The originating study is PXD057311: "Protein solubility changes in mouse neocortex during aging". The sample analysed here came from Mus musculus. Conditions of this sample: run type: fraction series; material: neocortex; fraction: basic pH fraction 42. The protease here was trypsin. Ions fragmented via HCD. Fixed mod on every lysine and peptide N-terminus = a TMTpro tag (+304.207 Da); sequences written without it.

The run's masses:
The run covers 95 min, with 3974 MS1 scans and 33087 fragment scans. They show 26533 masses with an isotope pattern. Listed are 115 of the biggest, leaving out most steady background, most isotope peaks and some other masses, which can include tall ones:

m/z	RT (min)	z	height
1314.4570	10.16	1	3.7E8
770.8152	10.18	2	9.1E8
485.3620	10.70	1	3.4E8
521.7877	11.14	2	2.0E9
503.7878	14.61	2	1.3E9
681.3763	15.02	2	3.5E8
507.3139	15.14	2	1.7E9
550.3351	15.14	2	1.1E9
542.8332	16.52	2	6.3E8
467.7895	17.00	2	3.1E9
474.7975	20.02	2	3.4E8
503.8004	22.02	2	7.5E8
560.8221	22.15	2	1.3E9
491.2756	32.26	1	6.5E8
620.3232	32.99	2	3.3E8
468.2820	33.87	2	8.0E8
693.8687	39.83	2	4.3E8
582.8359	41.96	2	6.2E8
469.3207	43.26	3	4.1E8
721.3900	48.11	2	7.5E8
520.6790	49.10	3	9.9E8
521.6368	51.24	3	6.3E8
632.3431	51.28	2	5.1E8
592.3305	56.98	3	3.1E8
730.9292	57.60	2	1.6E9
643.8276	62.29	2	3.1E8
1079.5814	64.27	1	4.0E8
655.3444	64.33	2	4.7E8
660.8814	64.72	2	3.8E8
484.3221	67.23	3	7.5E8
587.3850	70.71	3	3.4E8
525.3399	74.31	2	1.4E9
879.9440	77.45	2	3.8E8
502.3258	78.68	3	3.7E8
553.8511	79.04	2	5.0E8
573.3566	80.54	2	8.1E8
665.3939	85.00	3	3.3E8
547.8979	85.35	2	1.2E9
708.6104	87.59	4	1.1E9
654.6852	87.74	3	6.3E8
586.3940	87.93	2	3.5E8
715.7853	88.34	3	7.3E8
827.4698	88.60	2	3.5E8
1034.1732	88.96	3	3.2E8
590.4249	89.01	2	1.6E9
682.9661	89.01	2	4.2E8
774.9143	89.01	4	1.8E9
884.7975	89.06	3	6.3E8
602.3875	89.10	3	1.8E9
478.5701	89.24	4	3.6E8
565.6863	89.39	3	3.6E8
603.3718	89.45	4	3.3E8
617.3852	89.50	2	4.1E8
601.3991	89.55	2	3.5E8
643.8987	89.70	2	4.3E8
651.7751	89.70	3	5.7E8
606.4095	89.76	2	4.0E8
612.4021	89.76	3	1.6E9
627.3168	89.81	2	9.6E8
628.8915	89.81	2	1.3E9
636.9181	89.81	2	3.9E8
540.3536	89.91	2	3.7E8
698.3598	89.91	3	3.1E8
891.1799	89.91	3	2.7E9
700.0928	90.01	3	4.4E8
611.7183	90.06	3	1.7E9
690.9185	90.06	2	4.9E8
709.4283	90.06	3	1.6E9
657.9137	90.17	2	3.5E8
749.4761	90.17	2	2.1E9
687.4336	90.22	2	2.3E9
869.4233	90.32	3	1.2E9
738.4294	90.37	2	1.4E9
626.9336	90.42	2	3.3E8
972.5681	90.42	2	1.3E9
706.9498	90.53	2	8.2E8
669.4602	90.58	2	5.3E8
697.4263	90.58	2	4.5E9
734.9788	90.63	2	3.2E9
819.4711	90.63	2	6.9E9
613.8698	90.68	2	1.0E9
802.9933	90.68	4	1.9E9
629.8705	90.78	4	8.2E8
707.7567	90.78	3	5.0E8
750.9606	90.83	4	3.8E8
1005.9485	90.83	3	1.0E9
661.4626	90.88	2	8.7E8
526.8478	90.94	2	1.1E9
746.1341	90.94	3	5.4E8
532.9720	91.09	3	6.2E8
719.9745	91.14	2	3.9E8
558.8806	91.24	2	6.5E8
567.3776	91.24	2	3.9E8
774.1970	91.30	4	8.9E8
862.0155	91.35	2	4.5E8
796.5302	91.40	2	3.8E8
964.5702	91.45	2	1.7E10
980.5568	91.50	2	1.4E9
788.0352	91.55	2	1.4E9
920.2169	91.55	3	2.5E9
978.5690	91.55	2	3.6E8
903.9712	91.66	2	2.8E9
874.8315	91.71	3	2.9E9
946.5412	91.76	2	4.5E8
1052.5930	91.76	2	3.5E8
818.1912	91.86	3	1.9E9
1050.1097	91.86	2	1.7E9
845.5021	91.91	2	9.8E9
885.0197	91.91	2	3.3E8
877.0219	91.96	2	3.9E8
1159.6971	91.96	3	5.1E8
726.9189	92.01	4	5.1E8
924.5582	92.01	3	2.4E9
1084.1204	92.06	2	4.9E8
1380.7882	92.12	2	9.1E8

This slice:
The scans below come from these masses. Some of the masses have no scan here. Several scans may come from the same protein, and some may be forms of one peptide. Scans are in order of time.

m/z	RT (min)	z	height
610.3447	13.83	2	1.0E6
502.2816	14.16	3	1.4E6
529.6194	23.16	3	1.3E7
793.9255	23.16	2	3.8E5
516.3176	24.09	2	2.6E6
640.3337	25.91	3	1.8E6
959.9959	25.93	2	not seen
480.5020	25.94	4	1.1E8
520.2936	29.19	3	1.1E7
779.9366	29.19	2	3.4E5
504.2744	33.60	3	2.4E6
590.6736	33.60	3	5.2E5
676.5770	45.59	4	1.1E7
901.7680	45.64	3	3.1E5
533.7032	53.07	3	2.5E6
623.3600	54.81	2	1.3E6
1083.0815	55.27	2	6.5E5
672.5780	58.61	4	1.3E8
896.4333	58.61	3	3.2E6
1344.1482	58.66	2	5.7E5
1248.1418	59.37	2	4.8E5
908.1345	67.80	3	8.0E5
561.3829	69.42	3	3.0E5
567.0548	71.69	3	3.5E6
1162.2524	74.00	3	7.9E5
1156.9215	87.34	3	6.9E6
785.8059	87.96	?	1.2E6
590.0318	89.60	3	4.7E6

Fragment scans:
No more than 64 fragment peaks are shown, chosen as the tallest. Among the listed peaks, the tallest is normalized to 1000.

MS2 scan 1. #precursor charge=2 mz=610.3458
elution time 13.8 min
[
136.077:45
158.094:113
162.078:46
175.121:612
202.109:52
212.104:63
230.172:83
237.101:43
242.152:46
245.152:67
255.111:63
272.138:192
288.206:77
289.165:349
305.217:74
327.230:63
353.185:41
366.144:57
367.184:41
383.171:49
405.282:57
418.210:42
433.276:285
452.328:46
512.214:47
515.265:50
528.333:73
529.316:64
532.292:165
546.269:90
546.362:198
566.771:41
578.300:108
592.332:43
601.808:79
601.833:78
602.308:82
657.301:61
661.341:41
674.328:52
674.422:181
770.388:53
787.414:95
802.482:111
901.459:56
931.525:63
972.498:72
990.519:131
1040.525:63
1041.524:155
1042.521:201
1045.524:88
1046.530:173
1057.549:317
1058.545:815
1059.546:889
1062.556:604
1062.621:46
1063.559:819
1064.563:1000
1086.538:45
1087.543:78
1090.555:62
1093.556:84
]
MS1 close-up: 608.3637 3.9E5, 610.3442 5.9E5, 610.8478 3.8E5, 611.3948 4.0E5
Fragment matches:
| m/z | ion |
|---|---|
| 175.121 | y1 |
| 289.165 | y2 |
| 433.276 | b1 |
| 546.362 | b2 |
| 272.138 | y2-17 |
| 674.422 | b3 |
| 158.094 | y1-17 |
| 802.482 | b4 |
| 787.414 | y6 |
| 546.269 | y4 |
| 601.833 | prec-17^2 |
| 305.217 | intact tag |
| 931.525 | b5 |
| 657.301 | y5-17 |
| 405.282 | a1 |
| 770.388 | y6-17 |
| 674.328 | y5 |
| 418.210 | y3 |
Assignment: QLQQENR
Conf.: very high, 99%
Other possibilities: none in contention

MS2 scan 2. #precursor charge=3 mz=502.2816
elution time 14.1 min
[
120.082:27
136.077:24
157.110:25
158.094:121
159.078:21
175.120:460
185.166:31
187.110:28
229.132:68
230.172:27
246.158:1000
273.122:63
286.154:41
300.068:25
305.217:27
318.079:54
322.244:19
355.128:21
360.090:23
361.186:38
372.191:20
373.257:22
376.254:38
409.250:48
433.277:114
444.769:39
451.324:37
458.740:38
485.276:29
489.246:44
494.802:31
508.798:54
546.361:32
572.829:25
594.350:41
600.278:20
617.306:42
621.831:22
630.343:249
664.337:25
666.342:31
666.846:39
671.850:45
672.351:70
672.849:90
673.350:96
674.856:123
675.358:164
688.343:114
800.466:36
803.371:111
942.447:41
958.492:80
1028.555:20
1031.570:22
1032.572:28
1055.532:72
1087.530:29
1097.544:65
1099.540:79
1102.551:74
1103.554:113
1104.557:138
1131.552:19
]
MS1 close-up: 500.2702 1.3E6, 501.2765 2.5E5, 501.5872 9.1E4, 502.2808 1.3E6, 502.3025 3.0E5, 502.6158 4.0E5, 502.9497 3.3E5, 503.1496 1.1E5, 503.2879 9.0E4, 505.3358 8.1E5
Fragment matches:
| m/z | ion |
|---|---|
| 246.158 | y2 |
| 175.120 | y1 |
| 630.343 | b8^2 |
| 158.094 | y1-17 |
| 688.343 | y6 |
| 433.277 | b1 |
| 803.371 | y7 |
| 1055.532 | y9-17 |
| 229.132 | y2-17 |
| 508.798 | b6^2 |
| 409.250 | b4^2 |
| 489.246 | y4 |
| 617.306 | y5 |
| 942.447 | y8-17 |
| 444.769 | b5^2 |
| 361.186 | y3 |
| 800.466 | b4-17 |
| 546.361 | b2 |
| 305.217 | intact tag |
| 157.110 | y1-18 |
| 572.829 | b7^2 |
| 621.831 | b8-17^2 |
| 600.278 | y5-17 |
Assignment: QLRDAQQDAR
Conf.: very high, 99%
Other possibilities: none in contention

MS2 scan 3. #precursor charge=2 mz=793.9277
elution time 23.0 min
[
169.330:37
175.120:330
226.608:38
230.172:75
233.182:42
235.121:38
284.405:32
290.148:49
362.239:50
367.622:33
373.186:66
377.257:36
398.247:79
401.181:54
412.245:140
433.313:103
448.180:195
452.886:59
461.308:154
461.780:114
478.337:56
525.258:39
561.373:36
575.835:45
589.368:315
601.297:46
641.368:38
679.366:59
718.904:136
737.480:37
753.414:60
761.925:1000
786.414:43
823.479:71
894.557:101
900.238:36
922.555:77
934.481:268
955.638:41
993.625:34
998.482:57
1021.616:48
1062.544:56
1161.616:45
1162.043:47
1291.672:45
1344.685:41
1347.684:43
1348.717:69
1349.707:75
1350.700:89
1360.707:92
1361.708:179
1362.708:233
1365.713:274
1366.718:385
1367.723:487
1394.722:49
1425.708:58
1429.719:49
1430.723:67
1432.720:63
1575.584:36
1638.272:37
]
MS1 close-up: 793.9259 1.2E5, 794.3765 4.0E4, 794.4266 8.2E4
Fragment matches:
| m/z | ion |
|---|---|
| 761.925 | prec-64^2 |
| 175.120 | y1 |
| 589.368 | b3 |
| 934.481 | y8-64 |
| 461.308 | b2 |
| 412.245 | b5^2 |
| 461.780 | b6^2 |
| 433.313 | a2 |
| 894.557 | a6 |
| 922.555 | b6 |
| 823.479 | b5 |
| 373.186 | y3-64 |
| 998.482 | y8 |
| 1062.544 | y9-64 |
| 362.239 | b1 |
| 1394.722 | b10-18 |
| 290.148 | y2 |
| 1021.616 | b7 |
| 601.297 | y5-64 |
| 1161.616 | y10-64 |
| 575.835 | b8^2 |
| 561.373 | a3 |
| 993.625 | a7 |
Assignment: GVQPHVVEM(+15.99)DR
Conf.: very high, 99%
Other possibilities: none in contention

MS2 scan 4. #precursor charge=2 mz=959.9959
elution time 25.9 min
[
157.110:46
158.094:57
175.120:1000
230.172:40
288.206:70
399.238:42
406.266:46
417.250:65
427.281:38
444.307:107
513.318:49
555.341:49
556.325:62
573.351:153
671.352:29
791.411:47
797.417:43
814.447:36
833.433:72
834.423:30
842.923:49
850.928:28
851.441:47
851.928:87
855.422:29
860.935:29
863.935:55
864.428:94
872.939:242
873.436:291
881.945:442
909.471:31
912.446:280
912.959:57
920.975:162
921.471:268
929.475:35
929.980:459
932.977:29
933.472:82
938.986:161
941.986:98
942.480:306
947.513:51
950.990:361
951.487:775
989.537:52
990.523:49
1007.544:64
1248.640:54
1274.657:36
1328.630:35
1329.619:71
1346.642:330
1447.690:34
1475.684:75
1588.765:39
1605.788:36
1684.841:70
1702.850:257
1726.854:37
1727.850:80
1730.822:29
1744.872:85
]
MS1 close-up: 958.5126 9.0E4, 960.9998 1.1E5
Fragment matches:
| m/z | ion |
|---|---|
| 175.120 | y1 |
| 951.487 | prec-17^2 |
| 950.990 | prec-18^2 |
| 1346.642 | b8 |
| 873.436 | b11^2 isotope |
| 912.446 | b5 |
| 872.939 | b11^2 |
| 573.351 | y4 |
| 444.307 | y3 |
| 864.428 | b11-17^2 |
| 1744.872 | b11 |
| 1727.850 | b11-17 |
| 1475.684 | b9 |
| 833.433 | y6-18 |
| 1329.619 | b8-17 |
| 1007.544 | y7 |
| 556.325 | y4-17 |
| 158.094 | y1-17 |
| 863.935 | b11-18^2 |
| 989.537 | y7-18 |
| 555.341 | y4-18 |
| 990.523 | y7-17 |
| 851.441 | y6 |
| 406.266 | b1 |
| 157.110 | y1-18 |
| 797.417 | b4 |
| 399.238 | int(EIR) |
| 1588.765 | b10 |
| 427.281 | y3-17 |
| 1726.854 | b11-18 |
| 1328.630 | b8-18 |
| 1447.690 | a9 |
| 834.423 | y6-17 |
| 671.352 | y5-17 |
Assignment: TNYNDRYDEIRR
Conf.: very high, 99%
Other possibilities: none in contention

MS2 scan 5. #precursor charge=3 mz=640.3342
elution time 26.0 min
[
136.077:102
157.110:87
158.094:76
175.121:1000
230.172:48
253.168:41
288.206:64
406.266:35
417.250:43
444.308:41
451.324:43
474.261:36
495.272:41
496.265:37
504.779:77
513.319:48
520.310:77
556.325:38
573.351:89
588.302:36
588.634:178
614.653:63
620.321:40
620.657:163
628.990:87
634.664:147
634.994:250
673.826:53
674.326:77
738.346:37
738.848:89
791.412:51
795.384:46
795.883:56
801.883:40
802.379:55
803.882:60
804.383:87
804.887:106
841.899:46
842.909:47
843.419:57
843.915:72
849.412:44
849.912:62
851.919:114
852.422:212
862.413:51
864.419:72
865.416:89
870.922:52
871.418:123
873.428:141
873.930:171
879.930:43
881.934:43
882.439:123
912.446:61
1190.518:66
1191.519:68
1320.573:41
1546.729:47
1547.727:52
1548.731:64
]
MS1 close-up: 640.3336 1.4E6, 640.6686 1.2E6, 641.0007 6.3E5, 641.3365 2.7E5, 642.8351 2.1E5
Same neutral mass as scan 4, at another charge and at about the same time. Shared peaks include that scan's b1, b5, y1, y3 and y4.
Fragment matches:
| m/z | ion |
|---|---|
| 175.121 | y1 |
| 634.994 | prec-17^3 isotope |
| 634.664 | prec-17^3 |
| 136.077 | immonium Y |
| 573.351 | y4 |
| 157.110 | y1-18 |
| 520.310 | b2 |
| 674.326 | b8^2 isotope |
| 158.094 | y1-17 |
| 864.419 | b11-17^2 |
| 912.446 | b5 |
| 673.826 | b8^2 |
| 444.308 | y3 |
| 495.272 | y7-18^2 |
| 556.325 | y4-17 |
| 738.346 | b9^2 |
| 406.266 | b1 |
Assignment: TNYNDRYDEIRR
Conf.: very high, 99%
Other possibilities: none in contention

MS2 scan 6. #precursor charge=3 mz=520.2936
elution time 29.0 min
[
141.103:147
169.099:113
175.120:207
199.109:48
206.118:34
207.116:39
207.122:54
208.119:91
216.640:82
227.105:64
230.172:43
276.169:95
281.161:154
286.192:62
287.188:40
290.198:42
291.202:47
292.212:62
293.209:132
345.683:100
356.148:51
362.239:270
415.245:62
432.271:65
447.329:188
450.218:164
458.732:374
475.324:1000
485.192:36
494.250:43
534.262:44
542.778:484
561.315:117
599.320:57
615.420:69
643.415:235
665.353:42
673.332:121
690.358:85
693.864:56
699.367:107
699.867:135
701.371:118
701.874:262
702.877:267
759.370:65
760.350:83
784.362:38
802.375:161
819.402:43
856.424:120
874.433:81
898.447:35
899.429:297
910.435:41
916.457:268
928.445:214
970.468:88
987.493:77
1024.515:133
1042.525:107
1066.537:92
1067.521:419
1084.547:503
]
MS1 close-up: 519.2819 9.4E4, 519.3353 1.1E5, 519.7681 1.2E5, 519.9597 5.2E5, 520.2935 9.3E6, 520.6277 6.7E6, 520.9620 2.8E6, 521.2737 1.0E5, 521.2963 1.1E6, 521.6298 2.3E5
Fragment matches:
| m/z | ion |
|---|---|
| 475.324 | b2 |
| 1084.547 | y9 |
| 542.778 | y9^2 |
| 1067.521 | y9-17 |
| 458.732 | y7^2 |
| 899.429 | y7-17 |
| 362.239 | b1 |
| 916.457 | y7 |
| 643.415 | b4 |
| 175.120 | y1 |
| 447.329 | a2 |
| 450.218 | y7-17^2 |
| 802.375 | y6-17 |
| 281.161 | y4^2 |
| 141.103 | int(PA-28) |
| 673.332 | y5-17 |
| 561.315 | y4 |
| 169.099 | int(PA) |
| 345.683 | y5^2 |
| 276.169 | y2 |
| 1066.537 | y9-18 |
| 970.468 | y8-17 |
| 690.358 | y5 |
| 216.640 | y3^2 |
| 987.493 | y8 |
| 615.420 | a4 |
| 432.271 | y3 |
| 227.105 | int(PE) |
| 415.245 | y3-17 |
| 599.320 | y10^2 |
| 356.148 | int(PEE) |
| 199.109 | int(PE-28) |
| 534.262 | y9-17^2 |
| 819.402 | y6 |
| 494.250 | y8^2 |
| 485.192 | int(PEEE) |
| 898.447 | y7-18 |
Assignment: GIPAPEEERTR
Conf.: very high, 99%
Other possibilities: none in contention

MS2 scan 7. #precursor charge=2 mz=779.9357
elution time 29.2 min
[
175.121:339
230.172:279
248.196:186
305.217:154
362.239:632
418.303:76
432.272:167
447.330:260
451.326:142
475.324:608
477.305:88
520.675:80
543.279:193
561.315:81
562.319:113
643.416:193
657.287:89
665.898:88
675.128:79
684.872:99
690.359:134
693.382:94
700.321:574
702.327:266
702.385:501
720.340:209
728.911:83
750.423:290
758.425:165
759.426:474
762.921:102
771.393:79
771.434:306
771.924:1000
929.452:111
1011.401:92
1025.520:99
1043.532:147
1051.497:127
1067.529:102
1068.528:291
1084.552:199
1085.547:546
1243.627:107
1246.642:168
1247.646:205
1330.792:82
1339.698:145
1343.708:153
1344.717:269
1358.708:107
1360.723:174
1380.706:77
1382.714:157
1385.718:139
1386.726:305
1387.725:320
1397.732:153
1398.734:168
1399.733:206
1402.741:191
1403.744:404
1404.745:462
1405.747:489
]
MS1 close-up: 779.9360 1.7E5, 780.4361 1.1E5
Same neutral mass as scan 6, in a different charge state and at about the same time. Shared peaks include scan 6's b1, b2, b4, y1, y3, y4, y5 and y9.
Fragment matches:
| m/z | ion |
|---|---|
| 362.239 | b1 |
| 475.324 | b2 |
| 175.121 | y1 |
| 447.330 | a2 |
| 1084.552 | y9 |
| 643.416 | b4 |
| 432.272 | y3 |
| 305.217 | intact tag |
| 690.359 | y5 |
| 1067.529 | y9-17 |
| 561.315 | y4 |
Assignment: GIPAPEEERTR
Conf.: very high, 99%
Other possibilities: none in contention

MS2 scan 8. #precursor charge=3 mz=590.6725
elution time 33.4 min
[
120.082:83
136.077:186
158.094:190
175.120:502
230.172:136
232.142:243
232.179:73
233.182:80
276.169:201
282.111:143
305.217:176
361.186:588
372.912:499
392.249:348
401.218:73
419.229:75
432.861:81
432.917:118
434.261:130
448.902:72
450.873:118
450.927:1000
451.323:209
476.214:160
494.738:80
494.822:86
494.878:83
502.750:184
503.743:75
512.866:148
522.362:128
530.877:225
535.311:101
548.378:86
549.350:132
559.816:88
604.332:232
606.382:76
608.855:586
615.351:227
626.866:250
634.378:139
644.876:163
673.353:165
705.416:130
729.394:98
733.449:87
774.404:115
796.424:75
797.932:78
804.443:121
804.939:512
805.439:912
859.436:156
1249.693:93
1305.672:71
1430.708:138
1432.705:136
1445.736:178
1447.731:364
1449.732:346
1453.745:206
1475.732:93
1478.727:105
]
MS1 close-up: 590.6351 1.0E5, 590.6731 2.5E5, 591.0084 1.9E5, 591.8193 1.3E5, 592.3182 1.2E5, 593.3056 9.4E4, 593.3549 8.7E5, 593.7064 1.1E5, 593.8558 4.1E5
Fragment matches:
| m/z | ion |
|---|---|
| 361.186 | y3 |
| 175.120 | y1 |
| 232.142 | y2 |
| 158.094 | y1-17 |
| 305.217 | intact tag |
| 476.214 | y4 |
| 634.378 | b3 |
| 434.261 | b1 |
| 705.416 | b7^2 |
| 535.311 | b2 |
| 559.816 | y7-18^2 |
| 733.449 | b4 |
| 606.382 | a3 |
Assignment: ETVVKEDEGR
Conf.: very high, 99%
Other possibilities: none in contention

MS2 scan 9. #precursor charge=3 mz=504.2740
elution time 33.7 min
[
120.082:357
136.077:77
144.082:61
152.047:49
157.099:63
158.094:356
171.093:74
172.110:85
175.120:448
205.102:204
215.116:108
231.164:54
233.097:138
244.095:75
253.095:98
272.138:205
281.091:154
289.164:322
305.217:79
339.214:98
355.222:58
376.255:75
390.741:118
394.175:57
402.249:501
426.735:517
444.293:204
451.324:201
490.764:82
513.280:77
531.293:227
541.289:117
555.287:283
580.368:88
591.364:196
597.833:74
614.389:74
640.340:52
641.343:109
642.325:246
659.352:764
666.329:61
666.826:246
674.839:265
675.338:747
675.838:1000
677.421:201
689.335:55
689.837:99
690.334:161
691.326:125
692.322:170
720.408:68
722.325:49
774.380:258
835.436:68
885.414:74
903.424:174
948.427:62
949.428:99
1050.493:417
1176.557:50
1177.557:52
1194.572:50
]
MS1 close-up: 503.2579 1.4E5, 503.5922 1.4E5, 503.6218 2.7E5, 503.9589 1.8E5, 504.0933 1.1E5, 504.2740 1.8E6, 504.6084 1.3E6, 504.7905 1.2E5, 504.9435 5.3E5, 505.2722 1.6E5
Fragment matches:
| m/z | ion |
|---|---|
| 659.352 | y6 |
| 426.735 | b4^2 |
| 402.249 | y4 |
| 175.120 | y1 |
| 1050.493 | y9 |
| 120.082 | immonium F |
| 158.094 | y1-17 |
| 289.164 | y3 |
| 555.287 | b6^2 |
| 774.380 | y7 |
| 642.325 | y6-17 |
| 531.293 | y5 |
| 272.138 | y3-17 |
| 591.364 | b2-17 |
| 903.424 | y8 |
| 641.343 | y6-18 |
| 215.116 | y2-17 |
| 490.764 | b5^2 |
| 305.217 | intact tag |
| 513.280 | y5-18 |
| 244.095 | int(DQ) |
| 885.414 | y8-18 |
| 720.408 | b3-17 |
| 835.436 | b4-17 |
| 231.164 | b1^2 |
| 640.340 | b8^2 |
Assignment: RFEDQELGGR
Conf.: very high, 99%
Other possibilities: none in contention

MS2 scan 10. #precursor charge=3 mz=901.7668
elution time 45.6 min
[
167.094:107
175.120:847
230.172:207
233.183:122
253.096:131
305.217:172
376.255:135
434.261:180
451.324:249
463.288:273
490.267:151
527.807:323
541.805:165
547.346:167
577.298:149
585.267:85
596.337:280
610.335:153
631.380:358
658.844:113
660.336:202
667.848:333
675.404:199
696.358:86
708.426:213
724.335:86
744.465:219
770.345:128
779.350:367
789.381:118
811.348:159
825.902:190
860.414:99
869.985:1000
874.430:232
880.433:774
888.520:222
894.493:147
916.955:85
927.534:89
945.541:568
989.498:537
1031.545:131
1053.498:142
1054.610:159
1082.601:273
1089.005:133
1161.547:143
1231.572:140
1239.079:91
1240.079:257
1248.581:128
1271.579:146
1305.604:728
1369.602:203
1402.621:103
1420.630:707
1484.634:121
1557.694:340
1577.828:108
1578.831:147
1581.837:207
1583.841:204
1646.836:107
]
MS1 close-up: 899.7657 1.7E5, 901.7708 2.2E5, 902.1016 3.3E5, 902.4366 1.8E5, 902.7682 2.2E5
Fragment matches:
| m/z | ion |
|---|---|
| 175.120 | y1 |
| 880.433 | prec-64^3 |
| 1305.604 | y13-64 |
| 1420.630 | y14-64 |
| 945.541 | b8 |
| 989.498 | y9-64 |
| 779.350 | y15-64^2 |
| 631.380 | b4 |
| 1557.694 | y15-64 |
| 667.848 | b11^2 |
| 463.288 | b2 |
| 1082.601 | b9 |
| 888.520 | b7 |
| 744.465 | b5 |
| 1369.602 | y13 |
| 660.336 | y6-64 |
| 825.902 | b15^2 |
| 305.217 | intact tag |
| 541.805 | b9^2 |
| 1054.610 | a9 |
| 811.348 | y15^2 |
| 610.335 | b10^2 |
| 490.267 | y4 |
| 577.298 | y5 |
| 1161.547 | y11-64 |
| 1053.498 | y9 |
| 376.255 | b1 |
| 1248.581 | y12-64 |
| 1484.634 | y14 |
| 789.381 | y7-64 |
| 658.844 | b11-18^2 |
| 860.414 | b16-18^2 |
| 927.534 | b8-18 |
| 696.358 | b12^2 |
| 724.335 | y6 |
| 916.955 | b17-18^2 |
Assignment: ASPALGSGHHDGSGDSLEM(+15.99)SSLDR
Conf.: very high, 99%
Other possibilities: none in contention

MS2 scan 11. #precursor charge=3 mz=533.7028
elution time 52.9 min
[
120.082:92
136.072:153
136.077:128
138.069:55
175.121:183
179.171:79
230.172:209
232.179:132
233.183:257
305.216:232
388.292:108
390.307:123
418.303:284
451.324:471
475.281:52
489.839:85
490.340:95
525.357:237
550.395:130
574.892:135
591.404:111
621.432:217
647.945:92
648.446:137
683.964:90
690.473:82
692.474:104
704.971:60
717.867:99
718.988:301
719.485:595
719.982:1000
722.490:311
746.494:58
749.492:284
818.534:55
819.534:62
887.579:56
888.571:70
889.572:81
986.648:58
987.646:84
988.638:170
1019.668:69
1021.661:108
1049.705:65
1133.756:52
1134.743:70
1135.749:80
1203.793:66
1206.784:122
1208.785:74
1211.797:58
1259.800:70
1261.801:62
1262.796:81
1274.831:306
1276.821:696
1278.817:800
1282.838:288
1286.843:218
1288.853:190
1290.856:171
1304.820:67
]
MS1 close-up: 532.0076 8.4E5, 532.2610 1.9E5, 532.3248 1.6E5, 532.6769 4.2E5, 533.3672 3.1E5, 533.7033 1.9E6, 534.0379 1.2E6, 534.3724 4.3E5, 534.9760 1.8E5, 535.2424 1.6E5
Fragment matches:
| m/z | ion |
|---|---|
| 451.324 | y1 |
| 418.303 | b1 |
| 749.492 | y5 |
| 525.357 | b5^2 |
| 305.216 | intact tag |
| 621.432 | y3 |
| 574.892 | b6^2 |
| 550.395 | y2 |
| 390.307 | a1 |
| 591.404 | y6^2 |
| 692.474 | y4 |
| 490.340 | b4^2 isotope |
| 489.839 | b4^2 |
| 1049.705 | b5 |
Assignment: LKGAAVK
Conf.: very high, 99%
Other possibilities: none in contention

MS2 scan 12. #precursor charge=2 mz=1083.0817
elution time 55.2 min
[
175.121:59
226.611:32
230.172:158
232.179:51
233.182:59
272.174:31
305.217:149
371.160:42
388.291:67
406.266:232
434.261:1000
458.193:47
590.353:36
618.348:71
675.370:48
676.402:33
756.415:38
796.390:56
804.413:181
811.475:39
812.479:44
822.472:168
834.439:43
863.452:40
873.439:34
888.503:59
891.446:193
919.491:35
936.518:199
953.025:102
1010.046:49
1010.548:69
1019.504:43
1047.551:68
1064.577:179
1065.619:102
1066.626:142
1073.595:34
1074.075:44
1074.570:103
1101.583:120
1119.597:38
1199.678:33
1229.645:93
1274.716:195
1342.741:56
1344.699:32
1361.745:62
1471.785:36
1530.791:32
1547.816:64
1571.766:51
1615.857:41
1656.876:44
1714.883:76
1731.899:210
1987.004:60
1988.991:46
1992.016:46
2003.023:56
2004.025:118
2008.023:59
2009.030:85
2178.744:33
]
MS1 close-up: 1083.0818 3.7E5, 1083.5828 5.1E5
Fragment matches:
| m/z | ion |
|---|---|
| 434.261 | b1 |
| 406.266 | a1 |
| 1731.899 | y14 |
| 936.518 | y6 |
| 1274.716 | y9 |
| 891.446 | b6 |
| 804.413 | b5 |
| 1064.577 | y7 |
| 822.472 | y5 |
| 305.217 | intact tag |
| 1101.583 | b8 |
| 1074.570 | prec-17^2 |
| 953.025 | b12^2 |
| 1229.645 | b9 |
| 1714.883 | y14-17 |
| 618.348 | b3 |
| 1010.548 | b13^2 isotope |
| 1047.551 | y7-17 |
| 1547.816 | y12 |
| 1361.745 | y10 |
| 888.503 | b11^2 |
| 1010.046 | b13^2 |
| 675.370 | b4 |
| 458.193 | int(PSGES) |
| 1074.075 | prec-18^2 |
| 371.160 | int(PSGE) |
| 863.452 | a6 |
| 590.353 | a3 |
| 919.491 | y6-17 |
| 1073.595 | a8 |
| 873.439 | b6-18 |
| 676.402 | int(NKE) |
| 1530.791 | y12-17 |
Assignment: EPSGESPIQNKENAG
Conf.: very high, 99%
Other possibilities: none in contention

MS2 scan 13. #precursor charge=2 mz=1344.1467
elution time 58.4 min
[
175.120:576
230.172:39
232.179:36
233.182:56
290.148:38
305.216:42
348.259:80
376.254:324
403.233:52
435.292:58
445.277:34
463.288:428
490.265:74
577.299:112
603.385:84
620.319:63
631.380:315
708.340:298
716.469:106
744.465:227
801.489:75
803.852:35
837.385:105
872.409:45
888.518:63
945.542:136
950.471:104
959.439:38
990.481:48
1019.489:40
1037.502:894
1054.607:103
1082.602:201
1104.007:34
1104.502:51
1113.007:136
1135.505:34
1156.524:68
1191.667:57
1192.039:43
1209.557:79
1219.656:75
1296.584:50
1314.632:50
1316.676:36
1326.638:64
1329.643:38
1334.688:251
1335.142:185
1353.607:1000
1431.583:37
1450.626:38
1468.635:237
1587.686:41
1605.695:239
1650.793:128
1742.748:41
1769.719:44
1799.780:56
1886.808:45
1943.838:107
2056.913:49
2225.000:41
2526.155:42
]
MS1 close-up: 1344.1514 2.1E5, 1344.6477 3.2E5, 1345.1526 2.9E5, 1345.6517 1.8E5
Relative to scan 10, the neutral mass is about 16.00 Da lighter. Shared peaks include that scan's b4, b5, b7, b8, b9, y1, y4 and y5. Shifted by that mass: scan 10's y6 to 708.340, y9 to 1037.502, y13 to 1353.607, y14 to 1468.635.
Fragment matches:
| m/z | ion |
|---|---|
| 1353.607 | y13 |
| 1037.502 | y9 |
| 175.120 | y1 |
| 463.288 | b2 |
| 376.254 | b1 |
| 631.380 | b4 |
| 708.340 | y6 |
| 1334.688 | b11 |
| 1605.695 | y15 |
| 1468.635 | y14 |
| 744.465 | b5 |
| 1082.602 | b9 |
| 1335.142 | prec-18^2 |
| 945.542 | b8 |
| 1113.007 | y22^2 |
| 1650.793 | b15 |
| 577.299 | y5 |
| 1943.838 | y19 |
| 716.469 | a5 |
| 837.385 | y7 |
| 950.471 | y8 |
| 1054.607 | a9 |
| 603.385 | a4 |
| 348.259 | a1 |
| 1209.557 | y11 |
| 801.489 | b6 |
| 1219.656 | b10 |
| 490.265 | y4 |
| 1156.524 | y23^2 |
| 888.518 | b7 |
| 435.292 | a2 |
| 1191.667 | a10 |
| 1799.780 | y17 |
| 403.233 | y3 |
| 1104.502 | y22-17^2 |
| 1296.584 | y12 |
| 2056.913 | y20 |
| 990.481 | b18^2 |
| 1886.808 | y18 |
| 305.216 | intact tag |
| 1587.686 | y15-18 |
| 2225.000 | y22 |
| 1742.748 | y16 |
| 1019.489 | y9-18 |
| 290.148 | y2 |
| 1450.626 | y14-18 |
| 1316.676 | b11-18 |
| 1135.505 | y10-17 |
| 445.277 | b2-18 |
| 1104.007 | y22-18^2 |
Assignment: ASPALGSGHHDGSGDSLEMSSLDR
Conf.: very high, 99%
Other possibilities: none in contention

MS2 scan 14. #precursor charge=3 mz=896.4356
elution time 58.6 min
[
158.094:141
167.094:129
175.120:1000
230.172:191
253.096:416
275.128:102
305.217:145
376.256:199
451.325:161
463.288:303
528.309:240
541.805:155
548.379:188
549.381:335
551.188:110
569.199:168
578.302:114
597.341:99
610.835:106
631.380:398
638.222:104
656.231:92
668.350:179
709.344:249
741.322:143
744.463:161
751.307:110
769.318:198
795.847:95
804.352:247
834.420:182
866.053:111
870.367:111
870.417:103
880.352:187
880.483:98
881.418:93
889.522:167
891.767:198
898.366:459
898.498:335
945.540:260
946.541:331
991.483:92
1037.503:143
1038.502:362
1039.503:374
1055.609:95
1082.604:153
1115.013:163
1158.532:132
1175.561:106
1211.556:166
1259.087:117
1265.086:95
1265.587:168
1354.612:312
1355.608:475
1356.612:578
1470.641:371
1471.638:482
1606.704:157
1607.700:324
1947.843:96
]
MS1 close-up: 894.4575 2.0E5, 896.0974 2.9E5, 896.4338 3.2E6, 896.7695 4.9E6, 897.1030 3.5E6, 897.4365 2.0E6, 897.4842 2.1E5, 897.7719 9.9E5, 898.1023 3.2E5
Same neutral mass as scan 13, at another charge and at about the same time. Recurring here: scan 13's b1, b2, b4, b5, b8, b9, y1 and y9.
Fragment matches:
| m/z | ion |
|---|---|
| 175.120 | y1 |
| 631.380 | b4 |
| 463.288 | b2 |
| 945.540 | b8 |
| 376.256 | b1 |
| 744.463 | b5 |
| 541.805 | b9^2 |
| 1082.604 | b9 |
| 305.217 | intact tag |
| 1037.503 | y9 |
| 158.094 | y1-17 |
Assignment: ASPALGSGHHDGSGDSLEMSSLDR
Conf.: high, 90%
Other possibilities: none in contention

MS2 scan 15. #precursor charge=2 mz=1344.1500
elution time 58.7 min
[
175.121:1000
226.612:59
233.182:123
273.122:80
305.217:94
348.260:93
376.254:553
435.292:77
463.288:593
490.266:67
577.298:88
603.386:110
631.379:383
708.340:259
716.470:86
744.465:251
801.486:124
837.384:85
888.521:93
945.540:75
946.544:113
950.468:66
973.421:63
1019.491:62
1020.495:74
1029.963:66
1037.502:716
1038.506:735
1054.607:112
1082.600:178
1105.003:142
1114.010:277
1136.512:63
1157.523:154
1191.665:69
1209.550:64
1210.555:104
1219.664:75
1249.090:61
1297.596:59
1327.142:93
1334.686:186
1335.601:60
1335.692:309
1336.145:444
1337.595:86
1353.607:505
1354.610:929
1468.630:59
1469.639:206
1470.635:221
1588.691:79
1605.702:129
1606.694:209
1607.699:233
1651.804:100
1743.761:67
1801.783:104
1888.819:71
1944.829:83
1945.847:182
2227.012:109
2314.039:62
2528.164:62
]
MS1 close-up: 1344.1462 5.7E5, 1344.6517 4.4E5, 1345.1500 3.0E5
Same neutral mass as scan 14, in a different charge state and at about the same time. Shared peaks include that scan's b1, b2, b4, b5, b8, b9, y1 and y9.
Fragment matches:
| m/z | ion |
|---|---|
| 175.121 | y1 |
| 1038.506 | y9 isotope |
| 1037.502 | y9 |
| 463.288 | b2 |
| 376.254 | b1 |
| 1353.607 | y13 |
| 631.379 | b4 |
| 708.340 | y6 |
| 744.465 | b5 |
| 1607.699 | y15 2nd isotope |
| 1606.694 | y15 isotope |
| 1334.686 | b11 |
| 1082.600 | b9 |
| 1605.702 | y15 |
| 801.486 | b6 |
| 1054.607 | a9 |
| 603.386 | a4 |
| 305.217 | intact tag |
| 348.260 | a1 |
| 888.521 | b7 |
| 577.298 | y5 |
| 716.470 | a5 |
| 837.384 | y7 |
| 273.122 | y2-17 |
| 435.292 | a2 |
| 1219.664 | b10 |
| 945.540 | b8 |
| 1020.495 | y9-18 isotope |
| 1191.665 | a10 |
| 490.266 | y4 |
| 950.468 | y8 |
| 1209.550 | y11 |
| 1019.491 | y9-18 |
| 1335.601 | y13-18 |
| 1468.630 | y14 |
Assignment: ASPALGSGHHDGSGDSLEMSSLDR
Conf.: very high, 99%
Other possibilities: none in contention

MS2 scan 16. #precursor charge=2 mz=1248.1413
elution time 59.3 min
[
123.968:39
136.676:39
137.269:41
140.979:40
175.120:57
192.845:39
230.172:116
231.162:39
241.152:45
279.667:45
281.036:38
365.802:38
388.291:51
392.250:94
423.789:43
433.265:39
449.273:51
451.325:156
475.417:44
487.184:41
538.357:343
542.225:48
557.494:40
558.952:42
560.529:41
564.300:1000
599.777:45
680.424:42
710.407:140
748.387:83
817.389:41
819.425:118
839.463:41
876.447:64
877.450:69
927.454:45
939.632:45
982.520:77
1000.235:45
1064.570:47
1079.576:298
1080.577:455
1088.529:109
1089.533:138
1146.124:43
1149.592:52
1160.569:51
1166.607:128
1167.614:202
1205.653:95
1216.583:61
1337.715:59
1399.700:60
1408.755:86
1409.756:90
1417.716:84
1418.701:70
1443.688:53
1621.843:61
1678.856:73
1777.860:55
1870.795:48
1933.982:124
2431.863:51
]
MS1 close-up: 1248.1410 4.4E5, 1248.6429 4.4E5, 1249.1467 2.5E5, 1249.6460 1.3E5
Fragment matches:
| m/z | ion |
|---|---|
| 564.300 | b3 |
| 538.357 | y2 |
| 1079.576 | y8 |
| 451.325 | y1 |
| 710.407 | y4 |
| 1089.533 | b9 isotope |
| 1166.607 | y9 |
| 819.425 | b6 |
| 1088.529 | b9 |
| 392.250 | b1 |
| 748.387 | b5 |
| 982.520 | y7 |
| 877.450 | b7 isotope |
| 876.447 | b7 |
| 1216.583 | b11 |
| 449.273 | b2 |
| 542.225 | int(PGSQGD) |
Assignment: SGDPSAGPDAGLSPGSQGDSK
Conf.: very high, 99%
Other possibilities: none in contention

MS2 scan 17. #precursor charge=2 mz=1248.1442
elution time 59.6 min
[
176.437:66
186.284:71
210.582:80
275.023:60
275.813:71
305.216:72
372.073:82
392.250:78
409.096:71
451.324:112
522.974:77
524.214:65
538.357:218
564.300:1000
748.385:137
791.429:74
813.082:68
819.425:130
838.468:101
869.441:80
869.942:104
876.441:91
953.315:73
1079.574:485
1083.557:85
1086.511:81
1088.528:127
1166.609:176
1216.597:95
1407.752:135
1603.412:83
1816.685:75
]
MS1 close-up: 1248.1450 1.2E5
The same precursor as scan 16 and at about the same time. The peaks in common include scan 16's b6, b7, b9, b11, y1, y2, y8 and y9.
Fragment matches:
| m/z | ion |
|---|---|
| 564.300 | b3 |
| 1079.574 | y8 |
| 538.357 | y2 |
| 1166.609 | y9 |
| 748.385 | b5 |
| 1407.752 | y12 |
| 819.425 | b6 |
| 1088.528 | b9 |
| 451.324 | y1 |
| 838.468 | y5 |
| 1216.597 | b11 |
| 876.441 | b7 |
| 392.250 | b1 |
| 791.429 | a6 |
| 305.216 | intact tag |
Assignment: SGDPSAGPDAGLSPGSQGDSK
Conf.: very high, 99%
Other possibilities: none in contention

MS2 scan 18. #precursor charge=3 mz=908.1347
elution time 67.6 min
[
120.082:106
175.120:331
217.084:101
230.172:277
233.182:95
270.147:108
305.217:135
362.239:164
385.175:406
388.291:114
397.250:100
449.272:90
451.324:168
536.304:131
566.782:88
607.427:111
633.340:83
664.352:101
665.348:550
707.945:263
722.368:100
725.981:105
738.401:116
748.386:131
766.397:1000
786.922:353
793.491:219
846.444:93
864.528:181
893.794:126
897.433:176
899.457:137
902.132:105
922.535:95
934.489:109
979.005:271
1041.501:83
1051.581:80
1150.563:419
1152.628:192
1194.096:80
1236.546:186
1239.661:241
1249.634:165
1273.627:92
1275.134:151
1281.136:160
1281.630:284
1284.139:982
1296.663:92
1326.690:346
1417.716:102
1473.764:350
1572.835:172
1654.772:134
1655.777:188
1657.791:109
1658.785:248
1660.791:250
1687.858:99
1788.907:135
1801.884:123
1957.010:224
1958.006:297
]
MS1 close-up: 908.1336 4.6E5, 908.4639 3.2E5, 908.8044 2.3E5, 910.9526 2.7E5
Fragment matches:
| m/z | ion |
|---|---|
| 766.397 | b5 |
| 665.348 | b4 |
| 1150.563 | b9 |
| 385.175 | int(PATD) |
| 786.922 | y11^2 |
| 1473.764 | y10 |
| 1326.690 | y9 |
| 175.120 | y1 |
| 1958.006 | y15 isotope |
| 979.005 | y15^2 |
| 1239.661 | y8 |
| 1957.010 | y15 |
| 793.491 | y4 |
| 1152.628 | y7 |
| 1572.835 | y11 |
| 1249.634 | b10 |
| 362.239 | b1 |
| 305.217 | intact tag |
| 1788.907 | y13 |
| 748.386 | b5-18 |
| 536.304 | b3 |
| 738.401 | a5 |
| 607.427 | y2 |
| 934.489 | b7 |
| 270.147 | int(TPA) |
| 120.082 | immonium F |
| 902.132 | prec-18^3 |
| 217.084 | int(SE) |
| 397.250 | y4^2 |
| 1687.858 | y12 |
| 922.535 | y5 |
| 449.272 | b2 |
| 1051.581 | y6 |
Assignment: GSSETPATDVFSSTEEGEKR
Conf.: very high, 99%
Other possibilities: none in contention

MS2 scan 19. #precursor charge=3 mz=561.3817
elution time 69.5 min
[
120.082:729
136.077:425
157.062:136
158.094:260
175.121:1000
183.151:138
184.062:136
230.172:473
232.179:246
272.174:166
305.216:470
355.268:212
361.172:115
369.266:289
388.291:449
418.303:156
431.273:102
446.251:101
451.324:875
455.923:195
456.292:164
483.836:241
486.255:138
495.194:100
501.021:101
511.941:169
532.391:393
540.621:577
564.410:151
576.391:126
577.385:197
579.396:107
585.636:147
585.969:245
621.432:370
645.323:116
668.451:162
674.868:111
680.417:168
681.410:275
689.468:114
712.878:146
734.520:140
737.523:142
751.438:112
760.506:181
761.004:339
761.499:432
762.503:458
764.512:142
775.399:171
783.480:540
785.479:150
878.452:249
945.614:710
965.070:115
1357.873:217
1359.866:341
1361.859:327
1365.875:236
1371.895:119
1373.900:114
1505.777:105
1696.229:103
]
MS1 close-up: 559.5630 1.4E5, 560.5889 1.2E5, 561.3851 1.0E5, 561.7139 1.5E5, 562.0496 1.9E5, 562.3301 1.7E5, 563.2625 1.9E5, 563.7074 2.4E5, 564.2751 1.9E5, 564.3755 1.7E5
Fragment matches:
| m/z | ion |
|---|---|
| 451.324 | y1 |
| 945.614 | y6 |
| 305.216 | intact tag |
| 621.432 | y3 |
| 369.266 | b1^2 |
| 564.410 | y2 |
| 737.523 | b1 |
| 734.520 | y4 |
Assignment: KPNLGLK
Conf.: moderate, 80%
Other possibilities: none in contention

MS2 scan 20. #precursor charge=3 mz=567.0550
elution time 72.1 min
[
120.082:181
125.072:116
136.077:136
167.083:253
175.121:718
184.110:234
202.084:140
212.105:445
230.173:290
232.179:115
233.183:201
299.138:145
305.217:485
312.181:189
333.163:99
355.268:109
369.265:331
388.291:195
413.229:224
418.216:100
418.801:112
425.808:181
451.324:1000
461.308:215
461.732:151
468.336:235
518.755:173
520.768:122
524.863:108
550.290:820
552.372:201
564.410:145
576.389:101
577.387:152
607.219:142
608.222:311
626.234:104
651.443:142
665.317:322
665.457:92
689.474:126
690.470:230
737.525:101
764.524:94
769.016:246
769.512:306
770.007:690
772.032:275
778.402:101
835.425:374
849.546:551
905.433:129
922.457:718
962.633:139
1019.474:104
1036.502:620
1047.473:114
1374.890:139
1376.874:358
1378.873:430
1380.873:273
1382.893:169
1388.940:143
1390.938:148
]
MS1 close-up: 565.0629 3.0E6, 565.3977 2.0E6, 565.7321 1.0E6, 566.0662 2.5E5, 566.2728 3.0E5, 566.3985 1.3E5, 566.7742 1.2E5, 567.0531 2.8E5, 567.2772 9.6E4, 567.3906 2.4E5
Fragment matches:
| m/z | ion |
|---|---|
| 451.324 | y1 |
| 849.546 | y5 |
| 305.217 | intact tag |
| 369.265 | b1^2 |
| 425.808 | b2^2 |
| 564.410 | y2 |
| 651.443 | y3 |
| 962.633 | y6 |
| 524.863 | b4^2 |
| 737.525 | b1 |
Assignment: KLPTSLK
Conf.: very high, 98%
Other possibilities: none in contention

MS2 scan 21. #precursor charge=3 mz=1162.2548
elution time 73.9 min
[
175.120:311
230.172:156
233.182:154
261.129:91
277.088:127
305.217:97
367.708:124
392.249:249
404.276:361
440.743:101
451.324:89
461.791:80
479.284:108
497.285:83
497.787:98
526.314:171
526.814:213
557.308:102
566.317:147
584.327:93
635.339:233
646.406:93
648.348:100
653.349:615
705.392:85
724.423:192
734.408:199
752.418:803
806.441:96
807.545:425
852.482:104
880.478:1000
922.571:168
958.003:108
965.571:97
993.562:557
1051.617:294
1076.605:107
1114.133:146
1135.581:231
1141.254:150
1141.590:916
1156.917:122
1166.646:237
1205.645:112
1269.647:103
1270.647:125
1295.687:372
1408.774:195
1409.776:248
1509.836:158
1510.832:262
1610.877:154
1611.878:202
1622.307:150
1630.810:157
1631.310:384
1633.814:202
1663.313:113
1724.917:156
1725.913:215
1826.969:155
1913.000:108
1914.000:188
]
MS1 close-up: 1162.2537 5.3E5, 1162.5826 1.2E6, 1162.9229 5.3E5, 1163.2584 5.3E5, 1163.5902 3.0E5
Fragment matches:
| m/z | ion |
|---|---|
| 880.478 | b6 |
| 752.418 | b5 |
| 653.349 | b4 |
| 993.562 | b7 |
| 807.545 | y4 |
| 1295.687 | y8 |
| 404.276 | y4^2 |
| 175.120 | y1 |
| 1051.617 | y6 |
| 1510.832 | y10 isotope |
| 392.249 | b1 |
| 1409.776 | y9 isotope |
| 1166.646 | y7 |
| 635.339 | b4-18 |
| 1725.913 | y12 isotope |
| 526.814 | y6^2 isotope |
| 1611.878 | y11 isotope |
| 734.408 | b5-18 |
| 1408.774 | y9 |
| 724.423 | a5 |
| 1914.000 | y14 isotope |
| 526.314 | y6^2 |
| 922.571 | y5 |
| 1509.836 | y10 |
| 1724.917 | y12 |
| 1610.877 | y11 |
| 566.317 | b3 |
| 277.088 | int(M(+15.99)E) |
| 1270.647 | b9 isotope |
| 1205.645 | b9-64 |
| 1913.000 | y14 |
| 479.284 | b2 |
| 1076.605 | b8-64 |
| 852.482 | a6 |
| 1269.647 | b9 |
| 648.348 | y8^2 |
| 305.217 | intact tag |
| 965.571 | a7 |
| 261.129 | int(LM(+15.99)) |
| 461.791 | y5^2 |
Assignment: SSSSVQLM(+15.99)ESSESTNTTIEDEDTKVR
Conf.: very high, 99%
Other possibilities: none in contention

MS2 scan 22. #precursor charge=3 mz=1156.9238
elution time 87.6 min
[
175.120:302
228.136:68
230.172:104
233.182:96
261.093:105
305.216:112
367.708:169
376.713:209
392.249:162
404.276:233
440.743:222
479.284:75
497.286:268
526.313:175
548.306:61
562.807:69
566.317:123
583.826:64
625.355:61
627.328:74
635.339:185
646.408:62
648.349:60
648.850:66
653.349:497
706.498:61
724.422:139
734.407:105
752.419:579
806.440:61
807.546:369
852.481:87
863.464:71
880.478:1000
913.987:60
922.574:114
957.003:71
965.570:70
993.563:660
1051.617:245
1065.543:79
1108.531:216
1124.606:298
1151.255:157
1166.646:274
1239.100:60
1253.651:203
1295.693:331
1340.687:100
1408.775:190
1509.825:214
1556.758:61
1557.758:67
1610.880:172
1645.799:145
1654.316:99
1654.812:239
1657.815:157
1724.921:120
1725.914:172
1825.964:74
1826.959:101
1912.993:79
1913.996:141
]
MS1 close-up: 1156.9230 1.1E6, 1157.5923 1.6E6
Against scan 21, the neutral mass is about 15.99 Da lighter. Shared peaks include scan 21's y7, y8, y8^2, y9, y10, y11, y12 and y14. Shifted by that mass: that scan's b9 to 1253.651.
Fragment matches:
| m/z | ion |
|---|---|
| 880.478 | b6 |
| 993.563 | b7 |
| 752.419 | b5 |
| 653.349 | b4 |
| 807.546 | y4 |
| 1295.693 | y8 |
| 175.120 | y1 |
| 1124.606 | b8 |
| 1166.646 | y7 |
| 1051.617 | y6 |
| 404.276 | y4^2 |
| 1509.825 | y10 |
| 1253.651 | b9 |
| 1408.775 | y9 |
| 635.339 | b4-18 |
| 526.313 | y6^2 |
| 1725.914 | y12 isotope |
| 1610.880 | y11 |
| 392.249 | b1 |
| 1151.255 | prec-17^3 |
| 1913.996 | y14 isotope |
| 724.422 | a5 |
| 566.317 | b3 |
| 1724.921 | y12 |
| 922.574 | y5 |
| 305.216 | intact tag |
| 261.093 | int(ME) |
| 734.407 | b5-18 |
| 1826.959 | y13 isotope |
| 1340.687 | b10 |
| 852.481 | a6 |
| 1912.993 | y14 |
| 479.284 | b2 |
| 1825.964 | y13 |
| 957.003 | y14^2 |
| 965.570 | a7 |
| 228.136 | int(VQ) |
| 1557.758 | b12 isotope |
| 648.850 | y8^2 isotope |
| 583.826 | y7^2 |
| 1556.758 | b12 |
| 548.306 | b3-18 |
| 625.355 | a4 |
| 706.498 | y3 |
| 648.349 | y8^2 |
Assignment: SSSSVQLMESSESTNTTIEDEDTKVR
Conf.: very high, 99%
Other possibilities: none in contention

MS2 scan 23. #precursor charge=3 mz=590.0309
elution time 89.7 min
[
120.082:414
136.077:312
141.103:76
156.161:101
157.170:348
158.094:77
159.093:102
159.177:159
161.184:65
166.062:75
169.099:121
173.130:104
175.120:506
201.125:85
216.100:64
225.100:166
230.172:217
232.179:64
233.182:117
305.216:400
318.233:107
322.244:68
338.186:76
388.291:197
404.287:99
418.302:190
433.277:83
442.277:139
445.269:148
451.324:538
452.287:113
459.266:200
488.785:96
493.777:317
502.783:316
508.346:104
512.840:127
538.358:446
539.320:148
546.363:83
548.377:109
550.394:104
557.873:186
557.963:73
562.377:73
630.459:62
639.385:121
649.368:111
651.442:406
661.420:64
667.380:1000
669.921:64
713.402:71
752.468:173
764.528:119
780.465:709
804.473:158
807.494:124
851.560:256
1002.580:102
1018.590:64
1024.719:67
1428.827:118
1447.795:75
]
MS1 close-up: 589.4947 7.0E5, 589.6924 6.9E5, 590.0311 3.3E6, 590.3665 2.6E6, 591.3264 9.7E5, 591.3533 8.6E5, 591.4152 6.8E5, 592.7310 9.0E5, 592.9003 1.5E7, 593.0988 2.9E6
Fragment matches:
| m/z | ion |
|---|---|
| 667.380 | b3 |
| 780.465 | b4 |
| 451.324 | y1 |
| 538.358 | y2 |
| 120.082 | immonium F |
| 651.442 | y3 |
| 305.216 | intact tag |
| 493.777 | b6-18^2 |
| 502.783 | b6^2 |
| 851.560 | y5 |
| 459.266 | b5^2 |
| 752.468 | a4 |
| 225.100 | int(HS) |
| 539.320 | b2 |
| 639.385 | a3 |
| 764.528 | y4 |
| 452.287 | b1 |
| 649.368 | b3-18 |
| 173.130 | int(SI-28) |
| 201.125 | int(SI) |
| 338.186 | int(IHS) |
| 216.100 | int(SQ) |
Assignment: FSQIHSILSK
Conf.: very high, 99%
Other possibilities: none in contention

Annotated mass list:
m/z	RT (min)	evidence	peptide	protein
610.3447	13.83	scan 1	QLQQENR	Smc3
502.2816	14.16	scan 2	QLRDAQQDAR	Smc3
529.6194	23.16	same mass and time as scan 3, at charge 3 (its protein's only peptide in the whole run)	GVQPHVVEM(+15.99)DR	Nebl (rests on one peptide)
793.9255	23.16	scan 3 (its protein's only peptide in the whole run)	GVQPHVVEM(+15.99)DR	Nebl (rests on one peptide)
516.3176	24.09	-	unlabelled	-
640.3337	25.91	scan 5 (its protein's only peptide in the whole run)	TNYNDRYDEIRR	Rpl7a (rests on one peptide)
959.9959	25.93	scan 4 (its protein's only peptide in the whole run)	TNYNDRYDEIRR	Rpl7a (rests on one peptide)
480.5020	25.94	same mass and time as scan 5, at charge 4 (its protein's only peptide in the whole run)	TNYNDRYDEIRR	Rpl7a (rests on one peptide)
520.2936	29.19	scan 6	GIPAPEEERTR	Ahsa1
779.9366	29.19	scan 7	GIPAPEEERTR	Ahsa1
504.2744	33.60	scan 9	RFEDQELGGR	Baz1b
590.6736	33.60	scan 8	ETVVKEDEGR	Baz1b
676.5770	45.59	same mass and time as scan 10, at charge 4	ASPALGSGHHDGSGDSLEM(+15.99)SSLDR	Tomm70
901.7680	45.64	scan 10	ASPALGSGHHDGSGDSLEM(+15.99)SSLDR	Tomm70
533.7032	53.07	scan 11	LKGAAVK	Camk2a
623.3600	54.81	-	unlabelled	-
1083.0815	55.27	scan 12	EPSGESPIQNKENAG	Erlin1
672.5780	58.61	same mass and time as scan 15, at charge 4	ASPALGSGHHDGSGDSLEMSSLDR	Tomm70
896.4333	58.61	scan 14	ASPALGSGHHDGSGDSLEMSSLDR	Tomm70
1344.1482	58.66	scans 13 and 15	ASPALGSGHHDGSGDSLEMSSLDR	Tomm70
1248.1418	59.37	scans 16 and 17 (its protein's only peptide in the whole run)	SGDPSAGPDAGLSPGSQGDSK	Myo9b (rests on one peptide)
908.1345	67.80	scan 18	GSSETPATDVFSSTEEGEKR	Psmd12
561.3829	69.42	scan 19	KPNLGLK (uncertain)	Baz1b, if the peptide is right
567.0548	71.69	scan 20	KLPTSLK	Baz1b
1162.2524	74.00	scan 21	SSSSVQLM(+15.99)ESSESTNTTIEDEDTKVR	a variant or close relative of Camk2a
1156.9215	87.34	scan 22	SSSSVQLMESSESTNTTIEDEDTKVR	a variant or close relative of Camk2a
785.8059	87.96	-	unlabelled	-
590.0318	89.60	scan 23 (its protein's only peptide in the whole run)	FSQIHSILSK	Epha10 (rests on one peptide)

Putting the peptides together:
- Scans 1 and 2: 2 peptides of Structural maintenance of chromosomes protein 3 (Smc3, Q9CW03). These scans cover residues 255-264 and 806-812 of its 1217 residues.
- Scans 8, 9 and 20: 3 peptides of Tyrosine-protein kinase BAZ1B (Baz1b, Q9Z277). These scans cover residues 177-186, 200-206 and 580-589 of its 1479 residues. Scan 19 may belong here too.
- Scans 11, 21 and 22: 2 peptides of Calcium/calmodulin-dependent protein kinase type II subunit alpha (Camk2a, P11798) or of its close relatives.